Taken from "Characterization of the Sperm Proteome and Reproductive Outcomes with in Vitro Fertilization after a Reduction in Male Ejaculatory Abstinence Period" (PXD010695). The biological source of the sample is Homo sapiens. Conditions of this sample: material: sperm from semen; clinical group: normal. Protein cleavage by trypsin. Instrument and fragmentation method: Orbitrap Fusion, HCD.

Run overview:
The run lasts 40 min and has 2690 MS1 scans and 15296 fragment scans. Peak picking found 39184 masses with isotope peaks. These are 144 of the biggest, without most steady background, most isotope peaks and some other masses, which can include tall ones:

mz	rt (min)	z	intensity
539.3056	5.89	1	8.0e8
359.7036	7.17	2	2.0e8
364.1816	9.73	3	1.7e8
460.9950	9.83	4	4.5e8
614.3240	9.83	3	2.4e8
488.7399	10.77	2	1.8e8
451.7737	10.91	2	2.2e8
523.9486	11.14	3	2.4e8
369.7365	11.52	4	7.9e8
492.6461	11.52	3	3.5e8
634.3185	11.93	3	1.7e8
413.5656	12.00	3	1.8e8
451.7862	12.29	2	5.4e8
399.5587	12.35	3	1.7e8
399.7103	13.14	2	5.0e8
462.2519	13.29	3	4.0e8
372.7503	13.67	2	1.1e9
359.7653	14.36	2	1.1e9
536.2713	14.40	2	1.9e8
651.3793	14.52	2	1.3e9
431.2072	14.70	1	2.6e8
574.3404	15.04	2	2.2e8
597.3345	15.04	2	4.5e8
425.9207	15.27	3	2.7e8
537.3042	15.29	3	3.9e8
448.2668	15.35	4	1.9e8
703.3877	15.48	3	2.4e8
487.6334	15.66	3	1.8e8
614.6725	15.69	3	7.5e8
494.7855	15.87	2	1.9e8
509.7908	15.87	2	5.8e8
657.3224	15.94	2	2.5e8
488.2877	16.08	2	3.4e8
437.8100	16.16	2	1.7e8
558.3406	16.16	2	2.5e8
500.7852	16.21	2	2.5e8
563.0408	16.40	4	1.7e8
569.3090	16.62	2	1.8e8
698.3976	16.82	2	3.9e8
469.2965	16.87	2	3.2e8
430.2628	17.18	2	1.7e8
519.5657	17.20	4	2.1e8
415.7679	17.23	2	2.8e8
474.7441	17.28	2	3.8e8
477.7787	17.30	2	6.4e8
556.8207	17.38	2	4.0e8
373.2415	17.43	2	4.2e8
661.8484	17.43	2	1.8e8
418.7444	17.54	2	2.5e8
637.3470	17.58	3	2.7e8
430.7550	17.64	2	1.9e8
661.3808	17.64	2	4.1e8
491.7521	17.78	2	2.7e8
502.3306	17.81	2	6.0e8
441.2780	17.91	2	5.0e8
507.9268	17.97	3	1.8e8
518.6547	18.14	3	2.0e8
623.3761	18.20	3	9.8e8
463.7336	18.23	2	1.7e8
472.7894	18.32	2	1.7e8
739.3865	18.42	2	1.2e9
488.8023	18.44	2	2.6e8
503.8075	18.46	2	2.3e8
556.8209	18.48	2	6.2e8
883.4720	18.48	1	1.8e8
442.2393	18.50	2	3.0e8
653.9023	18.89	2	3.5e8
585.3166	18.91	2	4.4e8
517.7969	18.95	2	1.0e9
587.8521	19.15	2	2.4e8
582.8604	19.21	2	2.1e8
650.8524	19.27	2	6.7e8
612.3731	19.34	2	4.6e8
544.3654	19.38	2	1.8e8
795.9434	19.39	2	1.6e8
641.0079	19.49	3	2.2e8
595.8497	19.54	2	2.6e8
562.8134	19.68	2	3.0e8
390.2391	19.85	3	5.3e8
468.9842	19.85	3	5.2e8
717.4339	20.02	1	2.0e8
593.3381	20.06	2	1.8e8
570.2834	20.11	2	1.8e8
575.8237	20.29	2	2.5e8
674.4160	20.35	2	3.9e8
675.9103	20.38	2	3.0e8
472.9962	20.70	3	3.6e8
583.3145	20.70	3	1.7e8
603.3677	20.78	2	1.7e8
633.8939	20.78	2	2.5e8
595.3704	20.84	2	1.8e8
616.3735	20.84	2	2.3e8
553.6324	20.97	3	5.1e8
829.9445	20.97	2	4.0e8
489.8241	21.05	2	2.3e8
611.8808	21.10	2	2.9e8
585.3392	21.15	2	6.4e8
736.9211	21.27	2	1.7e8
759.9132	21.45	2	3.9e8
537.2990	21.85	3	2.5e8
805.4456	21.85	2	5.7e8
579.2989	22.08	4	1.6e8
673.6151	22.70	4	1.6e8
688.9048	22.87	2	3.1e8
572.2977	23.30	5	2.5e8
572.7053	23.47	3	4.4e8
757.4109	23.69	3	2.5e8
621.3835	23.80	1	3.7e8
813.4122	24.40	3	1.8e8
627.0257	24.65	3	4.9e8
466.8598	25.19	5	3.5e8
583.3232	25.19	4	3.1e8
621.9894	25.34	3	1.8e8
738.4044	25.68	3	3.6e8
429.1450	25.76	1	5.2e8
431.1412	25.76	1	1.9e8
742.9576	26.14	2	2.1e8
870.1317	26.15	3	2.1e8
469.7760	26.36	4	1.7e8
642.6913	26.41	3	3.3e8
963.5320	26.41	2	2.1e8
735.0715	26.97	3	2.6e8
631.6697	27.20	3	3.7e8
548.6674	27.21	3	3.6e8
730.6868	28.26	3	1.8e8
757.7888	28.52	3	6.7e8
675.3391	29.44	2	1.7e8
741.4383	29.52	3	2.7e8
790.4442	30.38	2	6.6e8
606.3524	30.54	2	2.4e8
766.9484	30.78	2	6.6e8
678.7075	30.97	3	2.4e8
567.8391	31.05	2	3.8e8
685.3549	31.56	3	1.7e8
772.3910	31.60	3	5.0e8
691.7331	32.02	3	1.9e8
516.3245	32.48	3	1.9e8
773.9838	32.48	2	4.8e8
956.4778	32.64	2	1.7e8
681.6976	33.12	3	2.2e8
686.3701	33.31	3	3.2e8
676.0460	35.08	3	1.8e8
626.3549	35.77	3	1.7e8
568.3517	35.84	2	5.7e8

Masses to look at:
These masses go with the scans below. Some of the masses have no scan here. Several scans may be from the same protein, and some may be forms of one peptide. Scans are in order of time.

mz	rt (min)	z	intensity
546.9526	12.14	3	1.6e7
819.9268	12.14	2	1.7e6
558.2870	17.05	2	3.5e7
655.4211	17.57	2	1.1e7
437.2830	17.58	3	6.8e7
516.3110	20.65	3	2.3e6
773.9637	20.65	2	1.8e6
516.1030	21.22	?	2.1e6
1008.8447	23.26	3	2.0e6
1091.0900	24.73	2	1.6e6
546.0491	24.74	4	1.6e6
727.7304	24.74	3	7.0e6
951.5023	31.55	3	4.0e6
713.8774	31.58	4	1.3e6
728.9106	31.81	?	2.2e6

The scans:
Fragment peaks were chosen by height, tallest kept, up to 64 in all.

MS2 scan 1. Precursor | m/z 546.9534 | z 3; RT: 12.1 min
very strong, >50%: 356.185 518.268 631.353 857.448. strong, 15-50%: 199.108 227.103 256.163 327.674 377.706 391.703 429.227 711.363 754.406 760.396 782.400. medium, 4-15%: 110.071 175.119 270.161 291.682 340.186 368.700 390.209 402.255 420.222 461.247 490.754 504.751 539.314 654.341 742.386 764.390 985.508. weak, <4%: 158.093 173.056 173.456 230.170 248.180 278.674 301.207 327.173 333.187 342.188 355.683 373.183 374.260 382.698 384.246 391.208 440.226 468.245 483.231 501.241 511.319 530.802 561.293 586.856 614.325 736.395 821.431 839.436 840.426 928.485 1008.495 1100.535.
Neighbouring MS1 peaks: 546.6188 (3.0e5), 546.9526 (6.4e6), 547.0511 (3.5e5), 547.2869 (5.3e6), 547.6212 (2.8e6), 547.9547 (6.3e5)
Possible identities:
* [TMT6plex]-ATHDGAPELGAGGTR, 0.99
Identified fragments:
mz,ion
175.119,y1
333.187,y3
390.209,y4
461.247,y5
518.268,y6
631.353,y7
760.396,y8
857.448,y9
429.227,y9^2
928.485,y10
985.508,y11
1100.535,y12
301.207,b1
402.255,b2
539.314,b3
270.161,b3^2
654.341,b4
327.674,b4^2
711.363,b5
356.185,b5^2
782.400,b6
391.703,b6^2
440.226,b7^2
1008.495,b8
504.751,b8^2
561.293,b9^2
158.093,y1-17
373.183,y4-17
501.241,y6-17
614.325,y7-17
742.386,y8-18
839.436,y9-18
840.426,y9-17
420.222,y9-18^2
384.246,b2-18
764.390,b6-18
382.698,b6-18^2
374.260,a2
511.319,a3
754.406,a6
173.056,DG internal
199.108,PE-28 internal
227.103,PE internal
340.186,PEL internal
468.245,PELGA internal
110.071,immonium H
230.170,cleaved tag

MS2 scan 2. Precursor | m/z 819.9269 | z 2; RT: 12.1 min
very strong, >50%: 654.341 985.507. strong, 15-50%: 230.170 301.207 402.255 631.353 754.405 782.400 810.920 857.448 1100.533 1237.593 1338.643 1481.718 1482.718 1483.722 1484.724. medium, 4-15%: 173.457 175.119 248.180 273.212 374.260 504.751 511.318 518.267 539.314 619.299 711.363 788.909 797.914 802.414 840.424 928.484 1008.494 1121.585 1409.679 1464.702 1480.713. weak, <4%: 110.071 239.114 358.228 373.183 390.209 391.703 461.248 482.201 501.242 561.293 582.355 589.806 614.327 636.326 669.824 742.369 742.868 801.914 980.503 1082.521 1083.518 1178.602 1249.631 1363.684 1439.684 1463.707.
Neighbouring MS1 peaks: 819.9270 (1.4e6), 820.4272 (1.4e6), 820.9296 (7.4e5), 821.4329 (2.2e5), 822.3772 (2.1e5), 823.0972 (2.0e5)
The same neutral mass as scan 1, at another charge and at about the same time. Shared peaks include that scan's y4, y5, y6, y7, y9, y10, y11 and y12.
Possible identities:
* [TMT6plex]-ATHDGAPELGAGGTR, 0.99
Identified fragments:
mz,ion
175.119,y1
390.209,y4
461.248,y5
518.267,y6
631.353,y7
857.448,y9
928.484,y10
985.507,y11
1100.533,y12
1237.593,y13
619.299,y13^2
1338.643,y14
669.824,y14^2
301.207,b1
402.255,b2
539.314,b3
654.341,b4
711.363,b5
782.400,b6
1008.494,b8
504.751,b8^2
1121.585,b9
561.293,b9^2
1178.602,b10
589.806,b10^2
1249.631,b11
1363.684,b13
373.183,y4-17
501.242,y6-17
614.327,y7-17
840.424,y9-17
1082.521,y12-18
636.326,b4-18
273.212,a1
374.260,a2
511.318,a3
754.405,a6
980.503,a8
810.920,precursor-18^2
239.114,TH internal
110.071,immonium H
230.170,cleaved tag
1083.518,y12-18 M+1

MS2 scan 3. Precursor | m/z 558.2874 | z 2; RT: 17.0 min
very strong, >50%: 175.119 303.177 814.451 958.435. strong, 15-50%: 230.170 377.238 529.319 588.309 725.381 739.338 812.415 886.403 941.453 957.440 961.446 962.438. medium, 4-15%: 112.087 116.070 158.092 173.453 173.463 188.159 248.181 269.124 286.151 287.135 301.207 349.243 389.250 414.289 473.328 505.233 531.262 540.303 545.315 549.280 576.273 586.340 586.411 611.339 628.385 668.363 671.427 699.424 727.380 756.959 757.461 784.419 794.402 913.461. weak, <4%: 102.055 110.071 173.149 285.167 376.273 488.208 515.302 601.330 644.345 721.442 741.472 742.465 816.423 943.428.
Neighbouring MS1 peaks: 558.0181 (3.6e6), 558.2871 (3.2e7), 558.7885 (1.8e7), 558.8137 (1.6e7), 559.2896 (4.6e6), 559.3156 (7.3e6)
Possible identities:
* [TMT6plex]-FYAGGSER, 0.99
Identified fragments:
mz,ion
175.119,y1
505.233,y5
576.273,y6
739.338,y7
377.238,b1
540.303,b2
611.339,b3
668.363,b4
725.381,b5
812.415,b6
941.453,b7
158.092,y1-17
286.151,y2-18
287.135,y2-17
488.208,y5-17
794.402,b6-18
349.243,a1
784.419,a6
913.461,a7
549.280,precursor-18^2
102.055,immonium E
112.087,immonium R-17
230.170,cleaved tag

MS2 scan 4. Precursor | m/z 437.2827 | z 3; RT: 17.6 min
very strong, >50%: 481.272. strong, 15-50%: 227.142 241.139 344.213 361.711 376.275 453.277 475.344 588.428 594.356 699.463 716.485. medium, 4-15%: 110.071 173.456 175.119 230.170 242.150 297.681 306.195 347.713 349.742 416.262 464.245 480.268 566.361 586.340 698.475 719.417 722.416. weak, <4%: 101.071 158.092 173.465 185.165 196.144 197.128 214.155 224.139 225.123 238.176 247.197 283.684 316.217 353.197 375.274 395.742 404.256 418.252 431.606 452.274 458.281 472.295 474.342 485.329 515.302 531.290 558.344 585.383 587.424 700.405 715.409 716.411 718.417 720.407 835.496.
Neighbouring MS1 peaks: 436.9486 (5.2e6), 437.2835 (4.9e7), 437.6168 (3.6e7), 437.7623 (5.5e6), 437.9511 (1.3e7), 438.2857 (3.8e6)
Possible identities:
* [TMT6plex]-NHIQLVK[TMT6plex], 0.99
Identified fragments:
mz,ion
376.275,y1
475.344,y2
238.176,y2^2
588.428,y3
716.485,y4
344.213,b1
481.272,b2
241.139,b2^2
594.356,b3
297.681,b3^2
722.416,b4
361.711,b4^2
835.496,b5
418.252,b5^2
698.475,y4-18
699.463,y4-17
464.245,b2-17
353.197,b4-17^2
316.217,a1
453.277,a2
566.361,a3
431.606,precursor-17^3
214.155,IQ-28 internal
242.150,IQ internal
101.071,immonium Q
110.071,immonium H
230.170,cleaved tag

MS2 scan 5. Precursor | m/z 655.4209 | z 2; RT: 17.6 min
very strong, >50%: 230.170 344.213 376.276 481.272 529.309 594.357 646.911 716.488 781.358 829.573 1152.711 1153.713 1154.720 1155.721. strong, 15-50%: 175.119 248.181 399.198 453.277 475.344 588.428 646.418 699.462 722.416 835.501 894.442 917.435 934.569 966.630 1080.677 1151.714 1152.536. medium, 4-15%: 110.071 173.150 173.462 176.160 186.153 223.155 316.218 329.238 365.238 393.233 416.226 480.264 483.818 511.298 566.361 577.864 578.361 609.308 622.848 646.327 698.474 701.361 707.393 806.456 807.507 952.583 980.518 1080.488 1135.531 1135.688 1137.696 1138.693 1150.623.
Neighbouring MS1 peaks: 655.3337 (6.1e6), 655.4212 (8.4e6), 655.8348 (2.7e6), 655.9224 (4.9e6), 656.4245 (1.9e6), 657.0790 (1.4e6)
The same neutral mass as scan 4, at another charge and at about the same time. Shared peaks include scan 4's b2, b3, b4, b5, y1, y2, y3 and y4.
Possible identities:
* [TMT6plex]-NHIQLVK[TMT6plex], 0.99
Identified fragments:
mz,ion
376.276,y1
475.344,y2
588.428,y3
716.488,y4
829.573,y5
966.630,y6
483.818,y6^2
344.213,b1
481.272,b2
594.357,b3
722.416,b4
835.501,b5
934.569,b6
698.474,y4-18
699.462,y4-17
316.218,a1
453.277,a2
566.361,a3
807.507,a5
646.418,precursor-18^2
646.911,precursor-17^2
110.071,immonium H
230.170,cleaved tag
Probably mixed in: [TMT6plex]-YSEGDLPGSR [z=2] - y1 175.119, y4 416.226, b2 480.264, y5 529.309, b3 609.308, y7 701.361, b5 781.358, b6 894.442, y9 917.435

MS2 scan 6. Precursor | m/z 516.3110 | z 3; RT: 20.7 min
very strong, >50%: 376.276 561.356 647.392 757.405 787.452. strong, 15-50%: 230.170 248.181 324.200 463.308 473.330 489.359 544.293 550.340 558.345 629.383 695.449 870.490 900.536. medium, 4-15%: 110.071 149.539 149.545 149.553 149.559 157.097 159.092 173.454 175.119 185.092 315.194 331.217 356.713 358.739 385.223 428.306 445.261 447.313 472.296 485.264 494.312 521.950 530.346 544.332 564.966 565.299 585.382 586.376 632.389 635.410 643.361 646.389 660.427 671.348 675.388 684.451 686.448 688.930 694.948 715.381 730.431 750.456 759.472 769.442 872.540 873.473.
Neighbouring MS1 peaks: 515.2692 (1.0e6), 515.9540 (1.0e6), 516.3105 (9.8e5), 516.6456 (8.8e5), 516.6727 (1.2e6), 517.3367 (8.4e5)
Possible identities:
* [TMT6plex]-TNLATGIPSSK[TMT6plex], 0.99
Identified fragments:
mz,ion
376.276,y1
463.308,y2
550.340,y3
647.392,y4
324.200,y4^2
331.217,b1
445.261,b2
558.345,b3
629.383,b4
730.431,b5
787.452,b6
900.536,b7
315.194,y4-18^2
769.442,b6-18
530.346,a3
872.540,a7
157.097,PS-28 internal
185.092,PS internal
230.170,cleaved tag

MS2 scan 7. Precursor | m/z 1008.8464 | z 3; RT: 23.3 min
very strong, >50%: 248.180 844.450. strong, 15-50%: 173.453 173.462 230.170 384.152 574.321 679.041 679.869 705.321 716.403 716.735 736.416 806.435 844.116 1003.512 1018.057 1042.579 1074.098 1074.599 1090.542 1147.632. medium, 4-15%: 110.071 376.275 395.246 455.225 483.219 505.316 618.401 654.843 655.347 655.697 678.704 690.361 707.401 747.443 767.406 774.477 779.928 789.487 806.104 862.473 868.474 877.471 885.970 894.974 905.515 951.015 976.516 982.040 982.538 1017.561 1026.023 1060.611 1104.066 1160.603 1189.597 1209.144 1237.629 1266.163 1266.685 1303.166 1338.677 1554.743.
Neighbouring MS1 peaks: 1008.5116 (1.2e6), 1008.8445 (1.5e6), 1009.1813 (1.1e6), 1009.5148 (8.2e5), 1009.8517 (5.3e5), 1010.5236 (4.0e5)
Possible identities:
* [TMT6plex]-DLVHTEGQLQNEEIVAHDGSATYLR, 0.60
Identified fragments:
mz,ion
767.406,y7
1090.542,y10
1189.597,y11
1003.512,b16^2
110.071,immonium H
230.170,cleaved tag

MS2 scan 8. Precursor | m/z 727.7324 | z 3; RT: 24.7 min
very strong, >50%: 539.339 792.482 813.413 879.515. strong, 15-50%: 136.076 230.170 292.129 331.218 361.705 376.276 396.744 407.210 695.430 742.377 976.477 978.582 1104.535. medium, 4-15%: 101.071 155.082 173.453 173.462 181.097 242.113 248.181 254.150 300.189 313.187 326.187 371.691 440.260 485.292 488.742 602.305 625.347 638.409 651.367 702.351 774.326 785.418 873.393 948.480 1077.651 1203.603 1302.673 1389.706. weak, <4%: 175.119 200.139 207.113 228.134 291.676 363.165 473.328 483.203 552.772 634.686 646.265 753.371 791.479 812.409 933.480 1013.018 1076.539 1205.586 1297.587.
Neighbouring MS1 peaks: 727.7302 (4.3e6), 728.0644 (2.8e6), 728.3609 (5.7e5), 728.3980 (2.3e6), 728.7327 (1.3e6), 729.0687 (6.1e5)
Possible identities:
* [TMT6plex]-TPGPC[Carbamidomethyl]AYQVVSPGVYK[TMT6plex], 0.99
Identified fragments:
mz,ion
376.276,y1
539.339,y2
638.409,y3
695.430,y4
792.482,y5
396.744,y5^2
879.515,y6
440.260,y6^2
978.582,y7
1077.651,y8
331.218,b1
485.292,b3
742.377,b5
813.413,b6
976.477,b7
1104.535,b8
1203.603,b9
1302.673,b10
1389.706,b11
785.418,a6
948.480,a7
1076.539,a8
155.082,PG internal
200.139,QV-28 internal
228.134,QV internal
242.113,SPG internal
254.150,PGV internal
292.129,YQ internal
363.165,AYQ internal
483.203,PGPC[Carbamidomethyl]A internal
646.265,PGPC[Carbamidomethyl]AY internal
101.071,immonium Q
136.076,immonium Y
230.170,cleaved tag

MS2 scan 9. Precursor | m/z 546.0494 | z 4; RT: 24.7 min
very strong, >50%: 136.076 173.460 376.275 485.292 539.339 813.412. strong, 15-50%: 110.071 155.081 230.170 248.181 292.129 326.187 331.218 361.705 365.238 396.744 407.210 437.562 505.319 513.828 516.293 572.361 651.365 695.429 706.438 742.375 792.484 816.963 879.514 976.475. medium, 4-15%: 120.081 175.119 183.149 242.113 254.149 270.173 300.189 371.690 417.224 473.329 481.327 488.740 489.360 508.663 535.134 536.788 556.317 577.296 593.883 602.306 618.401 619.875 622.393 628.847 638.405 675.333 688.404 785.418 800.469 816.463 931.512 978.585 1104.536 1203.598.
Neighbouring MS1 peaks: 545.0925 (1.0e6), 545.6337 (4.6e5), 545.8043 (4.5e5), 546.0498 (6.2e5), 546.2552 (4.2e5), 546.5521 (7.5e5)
Same neutral mass as scan 8, in a different charge state and at about the same time. Recurring here: scan 8's y1, y2, y3, y4, y5, y5^2, y6 and y7.
Possible identities:
* [TMT6plex]-TPGPC[Carbamidomethyl]AYQVVSPGVYK[TMT6plex], 0.99
Identified fragments:
mz,ion
376.275,y1
539.339,y2
270.173,y2^2
638.405,y3
695.429,y4
792.484,y5
396.744,y5^2
879.514,y6
978.585,y7
331.218,b1
485.292,b3
742.375,b5
813.412,b6
976.475,b7
1104.536,b8
1203.598,b9
785.418,a6
155.081,PG internal
242.113,SPG internal
254.149,PGV internal
292.129,YQ internal
136.076,immonium Y
230.170,cleaved tag

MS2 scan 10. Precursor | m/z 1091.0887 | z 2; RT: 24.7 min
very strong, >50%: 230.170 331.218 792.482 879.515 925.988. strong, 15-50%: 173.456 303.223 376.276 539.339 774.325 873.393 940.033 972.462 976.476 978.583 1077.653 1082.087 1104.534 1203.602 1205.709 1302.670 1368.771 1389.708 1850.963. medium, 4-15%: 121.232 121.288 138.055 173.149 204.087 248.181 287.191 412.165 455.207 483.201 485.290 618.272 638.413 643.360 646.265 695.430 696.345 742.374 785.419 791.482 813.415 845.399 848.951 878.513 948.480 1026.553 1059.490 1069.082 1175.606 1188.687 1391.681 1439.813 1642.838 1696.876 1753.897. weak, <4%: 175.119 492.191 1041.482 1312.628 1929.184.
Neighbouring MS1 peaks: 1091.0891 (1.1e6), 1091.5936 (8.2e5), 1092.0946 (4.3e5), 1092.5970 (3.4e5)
The same neutral mass as scan 9, in a different charge state and at about the same time. The peaks in common include scan 9's b9, y1, y2, y3, y4, y5, y6 and y7.
Possible identities:
* [TMT6plex]-TPGPC[Carbamidomethyl]AYQVVSPGVYK[TMT6plex], 0.99
Identified fragments:
mz,ion
376.276,y1
539.339,y2
638.413,y3
695.430,y4
792.482,y5
879.515,y6
978.583,y7
1077.653,y8
1205.709,y9
1368.771,y10
1439.813,y11
848.951,y13^2
1850.963,y15
925.988,y15^2
331.218,b1
485.290,b3
742.374,b5
813.415,b6
976.476,b7
1104.534,b8
1203.602,b9
1302.670,b10
1389.708,b11
1642.838,b14
1188.687,y9-17
303.223,a1
785.419,a6
948.480,a7
1175.606,a9
1082.087,precursor-18^2
412.165,PGPC[Carbamidomethyl] internal
483.201,PGPC[Carbamidomethyl]A internal
492.191,PC[Carbamidomethyl]AY internal
646.265,PGPC[Carbamidomethyl]AY internal
230.170,cleaved tag

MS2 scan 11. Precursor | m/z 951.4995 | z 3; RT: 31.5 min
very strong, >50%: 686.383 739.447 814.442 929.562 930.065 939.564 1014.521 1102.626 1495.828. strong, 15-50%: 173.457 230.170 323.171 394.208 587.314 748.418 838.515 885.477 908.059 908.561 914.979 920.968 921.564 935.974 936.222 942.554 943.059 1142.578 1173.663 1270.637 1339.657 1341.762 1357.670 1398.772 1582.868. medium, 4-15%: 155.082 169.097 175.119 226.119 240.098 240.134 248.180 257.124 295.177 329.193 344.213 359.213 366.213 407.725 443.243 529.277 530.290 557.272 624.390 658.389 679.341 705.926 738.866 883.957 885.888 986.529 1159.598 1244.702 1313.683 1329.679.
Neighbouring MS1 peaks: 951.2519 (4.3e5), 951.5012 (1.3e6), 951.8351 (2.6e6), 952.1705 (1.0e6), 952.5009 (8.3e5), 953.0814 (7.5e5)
Possible identities:
* [TMT6plex]-NWGVQAEQQSPGPAAYTVPSLLGPR, 0.99
Identified fragments:
mz,ion
175.119,y1
329.193,y3
739.447,y7
838.515,y8
939.564,y9
1102.626,y10
1173.663,y11
1244.702,y12
1341.762,y13
1398.772,y14
1495.828,y15
748.418,y15^2
1582.868,y16
344.213,b1
530.290,b2
587.314,b3
686.383,b4
814.442,b5
885.477,b6
1014.521,b7
1142.578,b8
1270.637,b9
1357.670,b10
1339.657,b10-18
658.389,a4
986.529,a7
1329.679,a10
155.082,PG internal
169.097,PA internal
226.119,GPA internal
240.134,PAA internal
257.124,QQ internal
323.171,PGPA internal
394.208,PGPAA internal
557.272,PGPAAY internal
230.170,cleaved tag

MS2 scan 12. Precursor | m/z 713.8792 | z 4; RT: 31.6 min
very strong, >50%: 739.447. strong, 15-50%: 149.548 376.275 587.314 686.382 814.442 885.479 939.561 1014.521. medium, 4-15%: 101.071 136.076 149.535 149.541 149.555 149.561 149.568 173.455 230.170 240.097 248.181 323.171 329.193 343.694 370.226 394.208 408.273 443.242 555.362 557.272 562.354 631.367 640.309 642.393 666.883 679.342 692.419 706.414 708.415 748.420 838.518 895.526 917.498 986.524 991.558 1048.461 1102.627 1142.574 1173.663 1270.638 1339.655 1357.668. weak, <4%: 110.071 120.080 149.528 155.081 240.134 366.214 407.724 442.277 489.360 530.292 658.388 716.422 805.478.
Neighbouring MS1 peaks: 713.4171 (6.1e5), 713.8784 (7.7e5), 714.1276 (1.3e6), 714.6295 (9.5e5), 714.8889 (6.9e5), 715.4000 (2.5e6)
Same neutral mass as scan 11, in a different charge state and at about the same time. Recurring here: scan 11's b10, y3, y7, y8, y9, y10, y11 and y15^2.
Possible identities:
* [TMT6plex]-NWGVQAEQQSPGPAAYTVPSLLGPR, 0.99
Identified fragments:
mz,ion
329.193,y3
442.277,y4
555.362,y5
642.393,y6
739.447,y7
370.226,y7^2
838.518,y8
939.561,y9
1102.627,y10
1173.663,y11
748.420,y15^2
530.292,b2
587.314,b3
686.382,b4
814.442,b5
885.479,b6
1014.521,b7
1142.574,b8
1270.638,b9
1357.668,b10
1339.655,b10-18
658.388,a4
986.524,a7
155.081,PG internal
240.134,PAA internal
323.171,PGPA internal
394.208,PGPAA internal
557.272,PGPAAY internal
101.071,immonium Q
136.076,immonium Y
230.170,cleaved tag

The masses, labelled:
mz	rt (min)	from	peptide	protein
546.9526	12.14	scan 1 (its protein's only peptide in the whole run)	[TMT6plex]-ATHDGAPELGAGGTR	HDHD5 (rests on one peptide)
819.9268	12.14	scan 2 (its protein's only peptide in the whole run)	[TMT6plex]-ATHDGAPELGAGGTR	HDHD5 (rests on one peptide)
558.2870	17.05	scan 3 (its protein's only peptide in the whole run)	[TMT6plex]-FYAGGSER	NSFL1C (rests on one peptide)
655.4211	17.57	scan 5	[TMT6plex]-NHIQLVK[TMT6plex]	DIABLO
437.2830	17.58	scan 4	[TMT6plex]-NHIQLVK[TMT6plex]	DIABLO
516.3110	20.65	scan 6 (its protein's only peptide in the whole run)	[TMT6plex]-TNLATGIPSSK[TMT6plex]	TMEM230 (rests on one peptide)
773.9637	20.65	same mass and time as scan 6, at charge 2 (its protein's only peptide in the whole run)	[TMT6plex]-TNLATGIPSSK[TMT6plex]	TMEM230 (rests on one peptide)
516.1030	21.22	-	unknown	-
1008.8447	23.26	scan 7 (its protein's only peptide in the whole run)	[TMT6plex]-DLVHTEGQLQNEEIVAHDGSATYLR (uncertain)	IFT25, if the peptide is right (rests on one peptide)
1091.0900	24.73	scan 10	[TMT6plex]-TPGPC[Carbamidomethyl]AYQVVSPGVYK[TMT6plex]	CIMAP1B
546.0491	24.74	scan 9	[TMT6plex]-TPGPC[Carbamidomethyl]AYQVVSPGVYK[TMT6plex]	CIMAP1B
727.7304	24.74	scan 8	[TMT6plex]-TPGPC[Carbamidomethyl]AYQVVSPGVYK[TMT6plex]	CIMAP1B
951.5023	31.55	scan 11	[TMT6plex]-NWGVQAEQQSPGPAAYTVPSLLGPR	CIMAP1B
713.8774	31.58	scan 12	[TMT6plex]-NWGVQAEQQSPGPAAYTVPSLLGPR	CIMAP1B
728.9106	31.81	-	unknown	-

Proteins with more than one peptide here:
- Scans 8, 9, 10, 11 and 12: 2 peptides of Ciliary microtubule associated protein 1B (CIMAP1B, A8MYP8). These scans cover residues 129-153 and 181-196 of its 253 residues.